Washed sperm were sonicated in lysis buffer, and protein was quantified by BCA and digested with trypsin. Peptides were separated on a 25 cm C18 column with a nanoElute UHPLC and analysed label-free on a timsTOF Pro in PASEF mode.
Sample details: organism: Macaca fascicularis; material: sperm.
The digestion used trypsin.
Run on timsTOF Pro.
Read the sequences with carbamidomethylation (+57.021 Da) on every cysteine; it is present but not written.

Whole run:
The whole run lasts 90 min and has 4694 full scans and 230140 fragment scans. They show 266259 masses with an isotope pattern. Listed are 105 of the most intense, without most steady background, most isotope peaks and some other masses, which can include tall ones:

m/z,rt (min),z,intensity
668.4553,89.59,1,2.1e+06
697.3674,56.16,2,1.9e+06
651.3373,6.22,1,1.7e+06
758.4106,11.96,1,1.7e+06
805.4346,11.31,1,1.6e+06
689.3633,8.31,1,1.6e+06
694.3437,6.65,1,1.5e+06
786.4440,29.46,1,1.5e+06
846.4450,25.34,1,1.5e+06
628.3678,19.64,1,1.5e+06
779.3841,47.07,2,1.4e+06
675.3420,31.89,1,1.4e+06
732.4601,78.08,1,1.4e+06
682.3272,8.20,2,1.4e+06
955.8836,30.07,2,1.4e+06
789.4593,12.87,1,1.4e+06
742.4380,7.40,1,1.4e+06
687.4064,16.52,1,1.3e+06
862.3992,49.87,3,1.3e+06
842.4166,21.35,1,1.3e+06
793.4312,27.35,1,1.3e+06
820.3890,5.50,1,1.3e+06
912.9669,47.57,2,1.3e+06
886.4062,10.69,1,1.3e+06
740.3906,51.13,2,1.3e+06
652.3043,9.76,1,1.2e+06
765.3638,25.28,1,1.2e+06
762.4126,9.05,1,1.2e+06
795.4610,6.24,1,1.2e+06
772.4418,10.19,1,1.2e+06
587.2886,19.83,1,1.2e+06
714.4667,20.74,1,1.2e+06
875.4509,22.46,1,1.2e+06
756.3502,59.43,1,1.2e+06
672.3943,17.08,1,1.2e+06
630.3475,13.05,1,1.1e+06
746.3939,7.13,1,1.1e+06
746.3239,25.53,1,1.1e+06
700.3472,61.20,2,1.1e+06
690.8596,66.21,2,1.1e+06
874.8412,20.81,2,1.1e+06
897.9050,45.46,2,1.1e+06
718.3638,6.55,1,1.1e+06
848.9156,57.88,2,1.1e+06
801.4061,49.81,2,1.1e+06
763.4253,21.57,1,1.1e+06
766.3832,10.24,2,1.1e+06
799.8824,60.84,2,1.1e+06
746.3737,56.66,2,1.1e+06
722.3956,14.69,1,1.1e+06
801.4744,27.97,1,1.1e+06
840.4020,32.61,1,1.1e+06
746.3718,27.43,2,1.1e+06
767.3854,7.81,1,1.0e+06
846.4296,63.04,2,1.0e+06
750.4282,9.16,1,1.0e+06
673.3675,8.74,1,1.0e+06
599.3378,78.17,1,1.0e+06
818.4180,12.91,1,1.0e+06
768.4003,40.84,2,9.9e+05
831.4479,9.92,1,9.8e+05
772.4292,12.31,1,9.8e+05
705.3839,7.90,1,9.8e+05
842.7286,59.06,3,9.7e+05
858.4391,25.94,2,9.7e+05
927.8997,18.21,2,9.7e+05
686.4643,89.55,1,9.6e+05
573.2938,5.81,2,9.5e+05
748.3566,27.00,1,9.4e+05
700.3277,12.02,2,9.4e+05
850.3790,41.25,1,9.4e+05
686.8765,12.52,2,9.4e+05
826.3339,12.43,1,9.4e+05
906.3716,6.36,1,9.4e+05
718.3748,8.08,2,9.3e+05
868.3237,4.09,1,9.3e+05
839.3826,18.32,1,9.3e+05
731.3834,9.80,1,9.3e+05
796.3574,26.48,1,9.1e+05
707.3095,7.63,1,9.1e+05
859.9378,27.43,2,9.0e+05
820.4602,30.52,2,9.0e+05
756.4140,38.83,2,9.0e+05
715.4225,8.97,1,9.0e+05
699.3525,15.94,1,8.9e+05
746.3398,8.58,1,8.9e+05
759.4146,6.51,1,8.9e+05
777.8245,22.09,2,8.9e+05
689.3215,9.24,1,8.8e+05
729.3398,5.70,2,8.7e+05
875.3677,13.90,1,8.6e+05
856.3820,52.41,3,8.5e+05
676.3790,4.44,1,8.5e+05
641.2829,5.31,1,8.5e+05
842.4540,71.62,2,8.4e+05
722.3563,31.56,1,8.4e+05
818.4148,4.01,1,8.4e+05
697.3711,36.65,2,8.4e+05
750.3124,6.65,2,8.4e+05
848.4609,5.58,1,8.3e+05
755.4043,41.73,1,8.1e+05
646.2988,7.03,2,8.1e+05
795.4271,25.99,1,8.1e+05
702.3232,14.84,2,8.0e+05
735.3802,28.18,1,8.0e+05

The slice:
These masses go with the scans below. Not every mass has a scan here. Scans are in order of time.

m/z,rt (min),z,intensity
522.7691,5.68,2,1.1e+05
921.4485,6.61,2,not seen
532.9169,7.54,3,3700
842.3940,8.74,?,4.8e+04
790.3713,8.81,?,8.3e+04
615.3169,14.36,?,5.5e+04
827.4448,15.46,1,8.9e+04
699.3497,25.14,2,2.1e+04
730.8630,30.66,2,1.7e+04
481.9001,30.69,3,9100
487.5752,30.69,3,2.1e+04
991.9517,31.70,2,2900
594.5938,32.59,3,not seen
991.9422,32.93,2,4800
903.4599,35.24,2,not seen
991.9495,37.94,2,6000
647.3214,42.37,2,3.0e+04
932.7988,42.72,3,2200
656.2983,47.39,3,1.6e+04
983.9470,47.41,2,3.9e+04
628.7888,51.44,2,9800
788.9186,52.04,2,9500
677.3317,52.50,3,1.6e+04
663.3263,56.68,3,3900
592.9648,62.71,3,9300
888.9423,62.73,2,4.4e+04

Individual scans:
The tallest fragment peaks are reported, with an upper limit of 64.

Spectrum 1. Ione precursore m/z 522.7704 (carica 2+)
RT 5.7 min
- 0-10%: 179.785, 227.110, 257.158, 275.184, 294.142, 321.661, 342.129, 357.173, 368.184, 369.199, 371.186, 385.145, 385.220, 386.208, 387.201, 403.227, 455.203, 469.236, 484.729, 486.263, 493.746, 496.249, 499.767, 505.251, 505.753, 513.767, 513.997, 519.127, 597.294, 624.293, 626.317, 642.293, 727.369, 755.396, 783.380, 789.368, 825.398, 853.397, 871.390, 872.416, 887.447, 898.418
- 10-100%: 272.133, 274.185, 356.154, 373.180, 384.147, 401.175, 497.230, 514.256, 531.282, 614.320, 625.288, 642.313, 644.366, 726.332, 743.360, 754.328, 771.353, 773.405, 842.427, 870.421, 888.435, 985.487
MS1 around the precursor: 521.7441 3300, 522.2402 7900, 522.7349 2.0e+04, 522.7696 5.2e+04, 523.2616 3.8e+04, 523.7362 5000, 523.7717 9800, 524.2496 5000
First choice: RDEIQEVR
Assignment confidence: 0.99
Matched peaks: y2-NH3 (257.158) | b2 (272.133) | y2 (274.185) | b5^2 (321.661) | internal-QEV (357.173) | internal-EIQ (371.186) | a3 (373.180) | b3-NH3 (384.147) | y3-H2O (385.220) | y6^2 (387.201) | b3 (401.175) | y3 (403.227) | a4 (486.263) | b4-H2O (496.249) | b4-NH3 (497.230) | p-H2O^2 (513.767) | b4 (514.256) | y4 (531.282) | a5 (614.320) | b5-NH3 (625.288) | b5 (642.313) | y5 (644.366) | a6 (743.360) | b6-NH3 (754.328) | y6-H2O (755.396) | b6 (771.353) | y6 (773.405) | a7 (842.427) | b7-NH3 (853.397) | b7 (870.421) | y7 (888.435)

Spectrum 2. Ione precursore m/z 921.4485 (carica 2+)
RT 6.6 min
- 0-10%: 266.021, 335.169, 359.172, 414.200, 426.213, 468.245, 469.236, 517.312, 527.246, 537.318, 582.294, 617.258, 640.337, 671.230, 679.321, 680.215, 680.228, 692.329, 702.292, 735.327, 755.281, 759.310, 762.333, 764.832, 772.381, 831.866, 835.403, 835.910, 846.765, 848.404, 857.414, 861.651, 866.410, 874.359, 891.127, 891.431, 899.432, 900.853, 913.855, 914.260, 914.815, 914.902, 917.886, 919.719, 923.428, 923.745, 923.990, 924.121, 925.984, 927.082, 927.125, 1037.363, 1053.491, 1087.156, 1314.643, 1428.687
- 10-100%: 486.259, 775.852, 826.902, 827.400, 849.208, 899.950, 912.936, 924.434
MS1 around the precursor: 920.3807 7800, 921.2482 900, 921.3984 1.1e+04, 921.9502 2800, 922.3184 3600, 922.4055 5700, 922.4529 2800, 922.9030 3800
First choice: KTGQAPGYSYTAANK(+43.01)NK
Assignment confidence: 0.25
Other contenders: KTGQAPGYSYTAANKNK(+43.01), probability 0.15
Same sequence; the site is what is uncertain.
Matched peaks for the first candidate: b5-H2O (468.245) | b5-NH3 (469.236) | b5 (486.259) | b10^2 (527.246) | b7 (640.337) | y7-NH3 (772.381) | b16^2 (848.404) | y16^2 (857.414) | p-NH3^2 (912.936) | b10 (1053.491)

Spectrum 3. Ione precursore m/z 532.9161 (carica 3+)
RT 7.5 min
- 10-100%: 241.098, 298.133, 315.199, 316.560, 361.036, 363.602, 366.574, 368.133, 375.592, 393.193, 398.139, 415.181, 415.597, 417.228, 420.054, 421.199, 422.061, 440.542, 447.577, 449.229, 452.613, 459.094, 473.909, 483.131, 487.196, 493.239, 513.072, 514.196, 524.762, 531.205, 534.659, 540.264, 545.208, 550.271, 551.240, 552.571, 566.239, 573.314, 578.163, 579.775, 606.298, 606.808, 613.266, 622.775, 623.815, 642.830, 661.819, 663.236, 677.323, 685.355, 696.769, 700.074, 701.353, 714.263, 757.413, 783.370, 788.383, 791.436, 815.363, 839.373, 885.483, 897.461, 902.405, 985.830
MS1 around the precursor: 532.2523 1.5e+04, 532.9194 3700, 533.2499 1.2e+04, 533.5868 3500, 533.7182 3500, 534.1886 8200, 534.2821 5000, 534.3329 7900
First choice: CPGAAGVLGHHTEYK
Assignment confidence: 0.75
Matched peaks: b4-H2O (368.133) | y4 (540.264) | b12^2 (579.775) | y13-NH3^2 (661.819) | y5 (677.323)

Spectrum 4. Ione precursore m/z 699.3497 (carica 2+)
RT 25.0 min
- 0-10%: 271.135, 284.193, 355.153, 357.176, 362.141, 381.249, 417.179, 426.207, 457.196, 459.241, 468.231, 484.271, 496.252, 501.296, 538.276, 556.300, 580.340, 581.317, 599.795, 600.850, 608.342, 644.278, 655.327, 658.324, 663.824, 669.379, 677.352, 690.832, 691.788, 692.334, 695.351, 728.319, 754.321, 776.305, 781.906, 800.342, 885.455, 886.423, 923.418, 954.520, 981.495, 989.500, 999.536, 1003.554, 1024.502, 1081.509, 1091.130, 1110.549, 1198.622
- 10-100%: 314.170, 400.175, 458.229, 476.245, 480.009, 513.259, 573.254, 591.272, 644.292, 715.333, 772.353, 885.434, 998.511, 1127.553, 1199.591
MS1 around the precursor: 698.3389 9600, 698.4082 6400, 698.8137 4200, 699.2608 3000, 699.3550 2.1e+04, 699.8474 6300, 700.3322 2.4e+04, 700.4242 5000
First choice: unidentified

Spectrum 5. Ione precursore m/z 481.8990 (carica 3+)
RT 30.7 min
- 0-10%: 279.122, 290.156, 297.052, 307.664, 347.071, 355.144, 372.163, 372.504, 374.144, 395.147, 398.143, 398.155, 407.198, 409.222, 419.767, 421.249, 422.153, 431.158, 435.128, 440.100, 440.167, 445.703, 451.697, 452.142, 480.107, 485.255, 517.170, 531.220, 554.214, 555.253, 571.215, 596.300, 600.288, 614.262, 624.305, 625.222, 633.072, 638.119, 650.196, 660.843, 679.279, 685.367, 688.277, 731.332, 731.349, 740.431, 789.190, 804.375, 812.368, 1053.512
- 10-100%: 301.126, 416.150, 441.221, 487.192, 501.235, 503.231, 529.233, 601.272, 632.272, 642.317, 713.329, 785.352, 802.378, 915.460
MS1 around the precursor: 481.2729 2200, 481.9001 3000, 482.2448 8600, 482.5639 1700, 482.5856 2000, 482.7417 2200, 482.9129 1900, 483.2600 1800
First choice: LDYHIAVQN(-17.03)MTR
Assignment confidence: 0.35
Matched peaks: internal-YH (301.126) | y3 (407.198) | internal-DYH (416.150) | internal-HIAV (421.249) | y4-NH3 (487.192) | a4 (501.235) | b4 (529.233) | y5-H2O (614.262) | b5-H2O (624.305) | y5 (632.272) | b5 (642.317) | y6-H2O (713.329) | y6 (731.349) | y7-NH3 (785.352) | y7 (802.378) | y8 (915.460)

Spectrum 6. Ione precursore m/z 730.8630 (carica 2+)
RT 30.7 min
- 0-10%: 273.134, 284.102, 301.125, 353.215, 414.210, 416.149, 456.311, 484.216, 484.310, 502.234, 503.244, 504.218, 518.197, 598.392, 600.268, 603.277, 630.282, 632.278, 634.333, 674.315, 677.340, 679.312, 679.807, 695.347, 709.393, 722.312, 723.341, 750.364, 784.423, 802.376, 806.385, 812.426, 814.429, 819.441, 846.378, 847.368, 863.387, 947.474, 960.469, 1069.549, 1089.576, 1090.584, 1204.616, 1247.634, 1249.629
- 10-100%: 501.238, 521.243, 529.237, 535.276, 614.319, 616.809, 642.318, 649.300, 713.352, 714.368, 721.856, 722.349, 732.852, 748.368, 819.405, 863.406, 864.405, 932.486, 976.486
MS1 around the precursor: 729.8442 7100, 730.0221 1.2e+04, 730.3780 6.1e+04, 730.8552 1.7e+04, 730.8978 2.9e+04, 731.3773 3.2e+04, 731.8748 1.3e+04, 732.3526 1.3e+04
First choice: LDYHIAVQNMTR
Assignment confidence: 0.99
Matched peaks: internal-YH-CO (273.134) | internal-YH (301.125) | internal-YHI (414.210) | internal-DYH (416.149) | a4 (501.238) | y4-NH3 (504.218) | y4 (521.243) | b4 (529.237) | y9^2 (535.276) | a5 (614.319) | y10^2 (616.809) | y5-NH3 (632.278) | b5 (642.318) | y5 (649.300) | y11^2 (674.315) | b6-H2O (695.347) | b6 (713.352) | p-H2O^2 (721.856) | p-NH3^2 (722.349) | y6 (748.368) | a7 (784.423) | y7-NH3 (802.376) | b7 (812.426) | y7 (819.405) | y8 (932.486) | y9 (1069.549)

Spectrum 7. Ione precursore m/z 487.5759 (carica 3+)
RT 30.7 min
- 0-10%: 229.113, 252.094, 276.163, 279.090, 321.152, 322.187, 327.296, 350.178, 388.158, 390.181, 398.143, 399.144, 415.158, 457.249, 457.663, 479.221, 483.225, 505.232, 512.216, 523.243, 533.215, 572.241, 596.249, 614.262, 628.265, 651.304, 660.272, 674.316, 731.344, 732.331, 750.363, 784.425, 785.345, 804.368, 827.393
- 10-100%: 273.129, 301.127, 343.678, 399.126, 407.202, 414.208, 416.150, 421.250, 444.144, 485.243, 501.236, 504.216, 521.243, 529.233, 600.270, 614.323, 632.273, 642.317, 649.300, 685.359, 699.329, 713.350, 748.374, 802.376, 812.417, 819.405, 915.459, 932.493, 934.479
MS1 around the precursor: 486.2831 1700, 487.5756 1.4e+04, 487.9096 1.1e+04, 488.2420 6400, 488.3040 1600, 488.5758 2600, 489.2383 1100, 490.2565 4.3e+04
The same neutral mass as scan 6, in a different charge state and at about the same time. Shared peaks include that scan's b6, b7, y4, y5, y6, y7, y8 and y11^2.
First choice: LDYHIAVQNMTR
Assignment confidence: 0.99
Matched peaks: b2 (229.113) | internal-YH-CO (273.129) | y2 (276.163) | internal-YH (301.127) | y3 (407.202) | internal-YHI (414.208) | internal-DYH (416.150) | internal-HIAV (421.250) | internal-YHIA (485.243) | a4 (501.236) | y4-NH3 (504.216) | y4 (521.243) | b4 (529.233) | a5 (614.323) | y5-NH3 (632.273) | b5 (642.317) | y5 (649.300) | y11^2 (674.316) | a6 (685.359) | b6 (713.350) | y6-NH3 (731.344) | y6 (748.374) | a7 (784.425) | y7-NH3 (802.376) | b7 (812.417) | y7 (819.405) | y8-NH3 (915.459) | y8 (932.493)

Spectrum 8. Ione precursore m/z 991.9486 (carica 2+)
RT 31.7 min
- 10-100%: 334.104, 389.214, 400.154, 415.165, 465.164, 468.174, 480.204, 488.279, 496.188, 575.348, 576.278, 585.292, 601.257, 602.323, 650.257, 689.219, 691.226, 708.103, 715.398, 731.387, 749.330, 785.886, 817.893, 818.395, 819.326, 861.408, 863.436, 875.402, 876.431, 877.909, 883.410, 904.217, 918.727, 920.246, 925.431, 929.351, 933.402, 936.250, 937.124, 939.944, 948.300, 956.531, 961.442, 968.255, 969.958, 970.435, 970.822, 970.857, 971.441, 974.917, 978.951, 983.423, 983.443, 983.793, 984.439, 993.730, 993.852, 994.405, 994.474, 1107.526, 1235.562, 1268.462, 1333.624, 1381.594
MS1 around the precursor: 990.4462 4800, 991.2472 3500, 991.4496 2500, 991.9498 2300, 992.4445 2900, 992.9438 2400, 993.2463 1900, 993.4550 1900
First choice: MSMK(+43.01)EVDEQM(+15.99)LNVQNK
Assignment confidence: 0.35
Matched peaks: y3 (389.214) | y4 (488.279) | y5-NH3 (585.292) | y5 (602.323) | b5 (650.257) | y6 (715.398) | b6 (749.330) | p-NH3^2 (983.443) | y11 (1333.624) | b11 (1381.594)

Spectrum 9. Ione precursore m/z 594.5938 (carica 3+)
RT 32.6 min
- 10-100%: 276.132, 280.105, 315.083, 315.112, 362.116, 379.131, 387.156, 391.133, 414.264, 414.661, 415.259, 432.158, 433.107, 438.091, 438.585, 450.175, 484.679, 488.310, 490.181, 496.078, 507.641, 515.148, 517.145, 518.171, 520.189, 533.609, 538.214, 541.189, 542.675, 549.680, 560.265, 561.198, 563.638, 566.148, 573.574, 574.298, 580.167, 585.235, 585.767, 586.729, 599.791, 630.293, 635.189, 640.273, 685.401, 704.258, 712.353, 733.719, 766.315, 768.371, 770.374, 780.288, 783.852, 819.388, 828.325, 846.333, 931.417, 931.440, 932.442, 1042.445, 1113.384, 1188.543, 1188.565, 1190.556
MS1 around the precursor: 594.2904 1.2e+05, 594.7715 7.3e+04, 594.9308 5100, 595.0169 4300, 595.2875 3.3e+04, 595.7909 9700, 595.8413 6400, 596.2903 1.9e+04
First choice: SQCFAAWYGHCPGLK
Assignment confidence: 0.99
Matched peaks: y4 (414.264) | y5 (574.298) | y11^2 (630.293) | y7 (768.371) | y13^2 (783.852) | y8 (931.440) | y10 (1188.565)

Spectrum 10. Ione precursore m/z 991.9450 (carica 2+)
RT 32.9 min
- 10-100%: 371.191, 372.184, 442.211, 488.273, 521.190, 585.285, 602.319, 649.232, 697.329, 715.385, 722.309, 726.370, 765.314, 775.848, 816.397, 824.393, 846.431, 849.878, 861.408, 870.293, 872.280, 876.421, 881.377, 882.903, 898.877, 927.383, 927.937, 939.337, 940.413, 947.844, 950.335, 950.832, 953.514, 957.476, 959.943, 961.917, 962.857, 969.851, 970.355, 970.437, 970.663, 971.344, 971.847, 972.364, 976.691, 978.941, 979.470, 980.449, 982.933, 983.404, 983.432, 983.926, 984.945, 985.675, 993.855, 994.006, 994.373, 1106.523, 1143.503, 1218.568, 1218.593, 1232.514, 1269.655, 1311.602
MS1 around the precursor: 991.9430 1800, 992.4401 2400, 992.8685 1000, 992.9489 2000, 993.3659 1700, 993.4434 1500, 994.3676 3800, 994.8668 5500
First choice: no peptide assigned

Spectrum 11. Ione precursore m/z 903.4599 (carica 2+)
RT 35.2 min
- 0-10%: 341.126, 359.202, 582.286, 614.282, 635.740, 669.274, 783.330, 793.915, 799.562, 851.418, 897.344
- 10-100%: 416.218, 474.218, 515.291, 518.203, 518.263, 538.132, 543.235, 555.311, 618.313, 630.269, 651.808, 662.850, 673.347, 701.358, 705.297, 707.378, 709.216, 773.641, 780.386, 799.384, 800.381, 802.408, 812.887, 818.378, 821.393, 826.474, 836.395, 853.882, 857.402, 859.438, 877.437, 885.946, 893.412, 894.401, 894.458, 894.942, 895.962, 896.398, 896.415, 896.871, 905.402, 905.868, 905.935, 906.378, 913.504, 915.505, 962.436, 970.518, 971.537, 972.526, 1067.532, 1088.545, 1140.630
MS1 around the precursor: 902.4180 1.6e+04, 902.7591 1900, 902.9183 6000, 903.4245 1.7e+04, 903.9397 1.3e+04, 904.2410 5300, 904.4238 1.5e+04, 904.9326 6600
First choice: TTTTSSSGLGSPTIVGSPR
Assignment confidence: 0.99
Matched peaks: y3 (359.202) | y4 (416.218) | b5-H2O (474.218) | y5 (515.291) | internal-PTIVGS (555.311) | y15^2 (701.358) | b8-H2O (705.297) | y17^2 (802.408) | b9-H2O (818.378) | y8 (826.474) | b9 (836.395) | b10 (893.412) | p-H2O^2 (894.458) | p-NH3^2 (894.942) | y9 (913.504) | b11-H2O (962.436) | y10 (970.518) | y12 (1140.630)

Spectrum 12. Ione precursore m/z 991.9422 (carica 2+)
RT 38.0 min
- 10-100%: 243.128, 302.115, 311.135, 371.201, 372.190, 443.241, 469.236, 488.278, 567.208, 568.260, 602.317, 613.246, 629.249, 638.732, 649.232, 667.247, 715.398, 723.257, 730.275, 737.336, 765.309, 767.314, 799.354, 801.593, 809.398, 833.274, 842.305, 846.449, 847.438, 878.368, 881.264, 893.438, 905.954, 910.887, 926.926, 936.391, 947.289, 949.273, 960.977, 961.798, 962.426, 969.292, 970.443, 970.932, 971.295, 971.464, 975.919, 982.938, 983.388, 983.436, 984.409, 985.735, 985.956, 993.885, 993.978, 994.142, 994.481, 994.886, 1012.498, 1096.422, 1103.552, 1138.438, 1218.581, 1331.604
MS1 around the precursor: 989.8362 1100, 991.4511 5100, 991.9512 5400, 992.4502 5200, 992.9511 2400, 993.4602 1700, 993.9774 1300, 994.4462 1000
First choice: MSM(+15.99)K(+43.01)EVDEQMLNVQNK
Assignment confidence: 0.30
Other contenders: M(+15.99)SMK(+43.01)EVDEQMLNVQNK, probability 0.10
Same sequence; the site is what is uncertain.
Matched peaks for the first candidate: b3-CH4SO (302.115) | y3-H2O (371.201) | y3-NH3 (372.190) | y4 (488.278) | y5 (602.317) | b5-NH3 (649.232) | y6 (715.398) | y13^2 (809.398) | y7 (846.449) | p-H2O^2 (982.938) | p-NH3^2 (983.436) | y9 (1103.552) | y10 (1218.581)

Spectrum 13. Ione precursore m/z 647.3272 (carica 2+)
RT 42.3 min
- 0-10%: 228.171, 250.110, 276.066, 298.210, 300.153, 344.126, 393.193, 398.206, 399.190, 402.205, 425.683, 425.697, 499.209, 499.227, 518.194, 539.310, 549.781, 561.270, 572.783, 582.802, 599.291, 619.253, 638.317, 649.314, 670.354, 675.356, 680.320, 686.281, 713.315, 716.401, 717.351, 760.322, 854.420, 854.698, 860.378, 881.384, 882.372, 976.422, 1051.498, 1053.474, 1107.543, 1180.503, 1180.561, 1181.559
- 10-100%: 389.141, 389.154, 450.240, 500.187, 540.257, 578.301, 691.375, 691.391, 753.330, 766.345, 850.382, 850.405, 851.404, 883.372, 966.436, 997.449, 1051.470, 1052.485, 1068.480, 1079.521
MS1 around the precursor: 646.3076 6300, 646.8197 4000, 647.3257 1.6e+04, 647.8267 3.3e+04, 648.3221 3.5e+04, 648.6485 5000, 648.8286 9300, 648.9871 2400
First choice: LTIDCLQFQR
Assignment confidence: 0.99
Matched peaks: y3 (450.240) | y8^2 (540.257) | y4-NH3 (561.270) | y4 (578.301) | p-H2O^2 (638.317) | y5 (691.391) | y6 (851.404) | y7 (966.436) | y8 (1079.521) | y9 (1180.561) | y9 isotope (1181.559)

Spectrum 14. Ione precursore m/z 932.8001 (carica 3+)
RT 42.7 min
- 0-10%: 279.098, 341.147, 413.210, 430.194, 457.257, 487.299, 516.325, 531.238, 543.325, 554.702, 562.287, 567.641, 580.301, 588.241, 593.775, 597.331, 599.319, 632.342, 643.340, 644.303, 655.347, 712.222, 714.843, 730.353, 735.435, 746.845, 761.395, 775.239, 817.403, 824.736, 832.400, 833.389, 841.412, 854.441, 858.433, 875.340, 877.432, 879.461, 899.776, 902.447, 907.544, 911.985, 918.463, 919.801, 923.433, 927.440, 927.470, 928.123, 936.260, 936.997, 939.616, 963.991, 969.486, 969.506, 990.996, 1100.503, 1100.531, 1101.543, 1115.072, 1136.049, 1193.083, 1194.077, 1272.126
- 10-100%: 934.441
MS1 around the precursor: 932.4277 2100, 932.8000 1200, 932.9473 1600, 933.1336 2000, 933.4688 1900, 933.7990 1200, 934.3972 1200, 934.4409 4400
First choice: VLAQNAGYDPQETLVK(+43.01)VQAEHVESK
Assignment confidence: 0.30
Other contenders: VLAQNAGYDPQETLVKVQAEHVESK(+43.01), probability 0.05
Same sequence; the site is what is uncertain.
Matched peaks for the first candidate: b6-NH3 (580.301) | b6 (597.331) | y5 (599.319) | b8 (817.403) | b16-NH3^2 (877.432) | y24^3 (899.776) | y8 (927.440) | b18-NH3^2 (990.996) | y19^2 (1100.531) | y20^2 (1136.049) | y21^2 (1193.083)

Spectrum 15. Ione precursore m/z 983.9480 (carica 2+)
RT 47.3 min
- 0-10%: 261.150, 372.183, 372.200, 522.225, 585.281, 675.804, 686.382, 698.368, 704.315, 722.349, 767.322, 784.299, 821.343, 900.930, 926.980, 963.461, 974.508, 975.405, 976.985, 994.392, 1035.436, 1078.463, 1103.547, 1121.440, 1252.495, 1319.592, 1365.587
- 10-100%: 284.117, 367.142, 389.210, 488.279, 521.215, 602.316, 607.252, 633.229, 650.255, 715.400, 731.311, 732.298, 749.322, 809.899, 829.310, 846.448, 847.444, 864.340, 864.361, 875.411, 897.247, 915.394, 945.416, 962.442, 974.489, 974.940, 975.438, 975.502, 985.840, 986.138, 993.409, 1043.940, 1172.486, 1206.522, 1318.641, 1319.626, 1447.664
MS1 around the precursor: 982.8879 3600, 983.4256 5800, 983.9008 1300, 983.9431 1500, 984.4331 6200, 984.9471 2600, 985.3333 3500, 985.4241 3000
First choice: MSMK(+43.01)EVDEQMLNVQNK
Assignment confidence: 0.45
Other contenders: (+43.01)-MSMKEVDEQMLNVQNK, probability 0.40
Same sequence; the site is what is uncertain.
Matched peaks for the first candidate: y2 (261.150) | y3-NH3 (372.183) | y3 (389.210) | y4 (488.279) | b4 (521.215) | y5 (602.316) | b5-NH3 (633.229) | b5 (650.255) | y6-NH3 (698.368) | y6 (715.400) | b6-H2O (731.311) | b6-NH3 (732.298) | b6 (749.322) | y7 (846.448) | y7 isotope (847.444) | b7 (864.361) | y8 (974.508) | p-H2O^2 (974.940) | b8-H2O (975.405) | p-NH3^2 (975.438) | b8 (993.409) | y9 (1103.547) | b9 (1121.440) | b10 (1252.495) | b11 (1365.587)

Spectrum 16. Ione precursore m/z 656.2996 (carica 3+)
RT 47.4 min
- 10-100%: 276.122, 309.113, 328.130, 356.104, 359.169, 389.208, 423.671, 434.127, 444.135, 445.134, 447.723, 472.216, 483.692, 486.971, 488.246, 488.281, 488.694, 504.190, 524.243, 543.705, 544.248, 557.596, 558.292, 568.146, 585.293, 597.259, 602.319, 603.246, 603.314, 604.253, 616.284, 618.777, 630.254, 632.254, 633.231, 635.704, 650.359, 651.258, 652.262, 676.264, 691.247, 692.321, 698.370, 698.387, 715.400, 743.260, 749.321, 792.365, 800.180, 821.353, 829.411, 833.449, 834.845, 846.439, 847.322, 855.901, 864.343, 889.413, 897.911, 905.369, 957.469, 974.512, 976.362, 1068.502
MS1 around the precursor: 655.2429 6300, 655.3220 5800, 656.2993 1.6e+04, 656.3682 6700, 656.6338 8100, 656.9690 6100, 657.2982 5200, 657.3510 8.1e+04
First choice: MSMK(+43.01)EVDEQMLNVQNK
Assignment confidence: 0.65
Other contenders: (+43.01)-MSMKEVDEQMLNVQNK, probability 0.20
Same sequence; the site is what is uncertain.
Matched peaks for the first candidate: internal-MLN (359.169) | y3 (389.208) | b7-H2O^2 (423.671) | y4 (488.281) | b8-NH3^2 (488.694) | b4-NH3 (504.190) | y5-NH3 (585.293) | y5 (602.319) | b5-H2O (632.254) | b5-NH3 (633.231) | y6-NH3 (698.387) | y6 (715.400) | b6 (749.321) | y7-NH3 (829.411) | y7 (846.439) | b7-NH3 (847.322) | b7 (864.343) | y8-NH3 (957.469) | y8 (974.512) | b8-NH3 (976.362)

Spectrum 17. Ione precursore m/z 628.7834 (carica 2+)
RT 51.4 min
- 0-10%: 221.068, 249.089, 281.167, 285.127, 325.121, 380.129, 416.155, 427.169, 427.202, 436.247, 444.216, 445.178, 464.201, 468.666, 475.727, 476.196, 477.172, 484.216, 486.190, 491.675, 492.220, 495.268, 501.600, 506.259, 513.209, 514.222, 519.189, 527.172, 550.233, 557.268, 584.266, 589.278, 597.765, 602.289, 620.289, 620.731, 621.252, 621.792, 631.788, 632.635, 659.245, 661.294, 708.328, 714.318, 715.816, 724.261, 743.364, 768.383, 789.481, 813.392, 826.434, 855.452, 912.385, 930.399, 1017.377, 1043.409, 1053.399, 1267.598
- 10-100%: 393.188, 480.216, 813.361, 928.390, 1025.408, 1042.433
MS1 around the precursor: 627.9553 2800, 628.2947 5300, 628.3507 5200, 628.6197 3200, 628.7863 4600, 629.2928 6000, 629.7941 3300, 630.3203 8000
First choice: TLNDWFSSMR
Assignment confidence: 0.99
Matched peaks: y3 (393.188) | internal-NDW (416.155) | y4 (480.216) | y8-NH3^2 (513.209) | y6 (813.361) | y7 (928.390) | y8-NH3 (1025.408) | y8 (1042.433)

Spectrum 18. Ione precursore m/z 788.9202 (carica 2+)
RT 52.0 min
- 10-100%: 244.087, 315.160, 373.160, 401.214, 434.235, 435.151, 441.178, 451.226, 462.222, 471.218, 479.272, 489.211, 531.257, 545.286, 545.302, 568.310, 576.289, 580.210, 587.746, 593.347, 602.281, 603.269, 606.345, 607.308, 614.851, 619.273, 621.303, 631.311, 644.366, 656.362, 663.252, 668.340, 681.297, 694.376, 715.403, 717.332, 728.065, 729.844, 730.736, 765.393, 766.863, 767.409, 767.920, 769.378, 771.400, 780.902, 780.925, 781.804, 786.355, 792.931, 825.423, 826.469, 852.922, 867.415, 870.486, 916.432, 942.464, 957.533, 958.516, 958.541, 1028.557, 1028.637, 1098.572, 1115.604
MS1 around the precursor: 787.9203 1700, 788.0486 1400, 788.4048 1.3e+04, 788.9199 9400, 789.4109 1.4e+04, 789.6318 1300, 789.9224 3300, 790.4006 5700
First choice: FSNISAAK(+43.01)AVADAIR
Assignment confidence: 0.40
Matched peaks: internal-SAAK(+43.01) (401.214) | a4 (434.235) | b4 (462.222) | y9^2 (479.272) | b5-H2O (531.257) | y5 (545.302) | b6-H2O (602.281) | b6-NH3 (603.269) | y12-NH3^2 (606.345) | y12^2 (614.851) | y6 (644.366) | y7 (715.403) | b9-NH3 (916.432) | y9 (957.533) | y11-NH3 (1098.572) | y11 (1115.604)

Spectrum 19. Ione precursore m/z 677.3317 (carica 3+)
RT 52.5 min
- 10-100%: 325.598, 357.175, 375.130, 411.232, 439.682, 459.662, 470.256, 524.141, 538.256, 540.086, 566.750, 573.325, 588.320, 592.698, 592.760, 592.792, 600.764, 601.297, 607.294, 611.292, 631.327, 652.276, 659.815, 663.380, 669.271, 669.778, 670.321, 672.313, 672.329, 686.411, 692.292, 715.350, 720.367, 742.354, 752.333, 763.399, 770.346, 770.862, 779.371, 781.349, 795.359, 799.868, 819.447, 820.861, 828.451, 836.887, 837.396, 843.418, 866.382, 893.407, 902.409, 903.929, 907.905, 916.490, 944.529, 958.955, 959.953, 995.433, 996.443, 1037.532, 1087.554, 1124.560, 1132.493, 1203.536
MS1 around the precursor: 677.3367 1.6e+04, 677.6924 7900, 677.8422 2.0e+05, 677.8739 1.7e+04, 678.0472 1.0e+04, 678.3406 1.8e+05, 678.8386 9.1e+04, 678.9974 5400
First choice: LLMDQLIAHEAQEEAYR
Assignment confidence: 0.99
Matched peaks: internal-DQL (357.175) | internal-MDQ (375.130) | internal-DQLI (470.256) | y4 (538.256) | y9^2 (566.750) | b5 (601.297) | y12^2 (715.350) | y13-NH3^2 (770.862) | y13^2 (779.371) | y6 (795.359) | y14^2 (836.887) | y14^2 isotope (837.396) | y7 (866.382) | y15-H2O^2 (893.407) | y15^2 (902.409) | y16^2 (958.955) | y8 (995.433) | y8 isotope (996.443) | y9 (1132.493) | y10 (1203.536)

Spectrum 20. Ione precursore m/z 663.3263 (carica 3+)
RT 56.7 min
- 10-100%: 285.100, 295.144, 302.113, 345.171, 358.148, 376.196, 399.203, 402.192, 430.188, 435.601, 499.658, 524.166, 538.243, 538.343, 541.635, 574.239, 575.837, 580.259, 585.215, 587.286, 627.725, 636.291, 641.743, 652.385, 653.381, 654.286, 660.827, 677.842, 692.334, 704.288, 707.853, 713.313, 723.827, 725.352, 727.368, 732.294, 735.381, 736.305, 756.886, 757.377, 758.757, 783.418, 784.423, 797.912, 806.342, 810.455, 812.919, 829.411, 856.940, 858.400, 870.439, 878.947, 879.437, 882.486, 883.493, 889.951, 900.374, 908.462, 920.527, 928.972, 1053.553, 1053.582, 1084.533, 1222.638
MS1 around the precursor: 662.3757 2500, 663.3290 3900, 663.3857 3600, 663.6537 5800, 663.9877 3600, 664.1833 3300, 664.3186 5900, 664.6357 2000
First choice: MTSGVTGDWK(+43.01)VMNILHR
Assignment confidence: 0.40
Matched peaks: b3-H2O (302.113) | y4 (538.343) | y5 (652.385) | y12^2 (756.886) | y6 (783.418) | y13-NH3^2 (797.912) | y7 (882.486) | y16^2 (928.972) | y8 (1053.582) | y9-NH3 (1222.638)

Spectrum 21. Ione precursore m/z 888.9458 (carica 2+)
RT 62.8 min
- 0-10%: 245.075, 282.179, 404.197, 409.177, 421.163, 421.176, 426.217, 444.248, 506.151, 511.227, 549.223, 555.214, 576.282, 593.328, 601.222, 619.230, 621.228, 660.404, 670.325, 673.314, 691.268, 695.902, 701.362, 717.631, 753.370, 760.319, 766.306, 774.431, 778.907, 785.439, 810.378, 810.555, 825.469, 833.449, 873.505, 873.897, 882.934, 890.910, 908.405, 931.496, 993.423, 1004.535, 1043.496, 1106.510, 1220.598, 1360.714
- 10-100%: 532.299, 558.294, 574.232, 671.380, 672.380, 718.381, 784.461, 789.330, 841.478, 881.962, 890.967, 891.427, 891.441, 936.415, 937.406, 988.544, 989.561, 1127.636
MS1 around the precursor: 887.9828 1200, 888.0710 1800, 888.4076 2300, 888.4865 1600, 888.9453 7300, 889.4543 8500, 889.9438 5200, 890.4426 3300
First choice: AVTCDELFGIINPATR
Assignment confidence: 0.90
Matched peaks: y4 (444.248) | internal-TCDE (506.151) | y5 (558.294) | y6 (671.380) | y13^2 (753.370) | y7 (784.461) | b7 (789.330) | y8 (841.478) | a8 (908.405) | b8 (936.415) | y9 (988.544) | b9 (993.423) | b10 (1106.510)

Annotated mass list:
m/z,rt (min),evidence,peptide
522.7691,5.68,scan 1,RDEIQEVR
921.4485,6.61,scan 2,KTGQAPGYSYTAANK(+43.01)NK (only a guess)
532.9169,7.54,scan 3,CPGAAGVLGHHTEYK (uncertain)
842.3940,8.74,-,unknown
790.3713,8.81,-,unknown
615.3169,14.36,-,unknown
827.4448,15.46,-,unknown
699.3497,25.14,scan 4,unknown
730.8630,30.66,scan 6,LDYHIAVQNMTR
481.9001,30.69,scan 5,LDYHIAVQN(-17.03)MTR (only a guess)
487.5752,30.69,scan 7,LDYHIAVQNMTR
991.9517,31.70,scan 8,MSMK(+43.01)EVDEQM(+15.99)LNVQNK (only a guess)
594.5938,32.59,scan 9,SQCFAAWYGHCPGLK
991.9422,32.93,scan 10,unknown
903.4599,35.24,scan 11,TTTTSSSGLGSPTIVGSPR
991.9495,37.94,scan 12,MSM(+15.99)K(+43.01)EVDEQMLNVQNK (only a guess)
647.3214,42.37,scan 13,LTIDCLQFQR
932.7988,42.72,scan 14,VLAQNAGYDPQETLVK(+43.01)VQAEHVESK (only a guess)
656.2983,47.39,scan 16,MSMK(+43.01)EVDEQMLNVQNK (site uncertain)
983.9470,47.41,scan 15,MSMK(+43.01)EVDEQMLNVQNK (site uncertain)
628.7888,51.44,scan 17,TLNDWFSSMR
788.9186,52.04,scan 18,FSNISAAK(+43.01)AVADAIR (only a guess)
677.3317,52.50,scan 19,LLMDQLIAHEAQEEAYR
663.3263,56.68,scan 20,MTSGVTGDWK(+43.01)VMNILHR (only a guess)
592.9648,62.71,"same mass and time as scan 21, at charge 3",AVTCDELFGIINPATR
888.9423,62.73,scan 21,AVTCDELFGIINPATR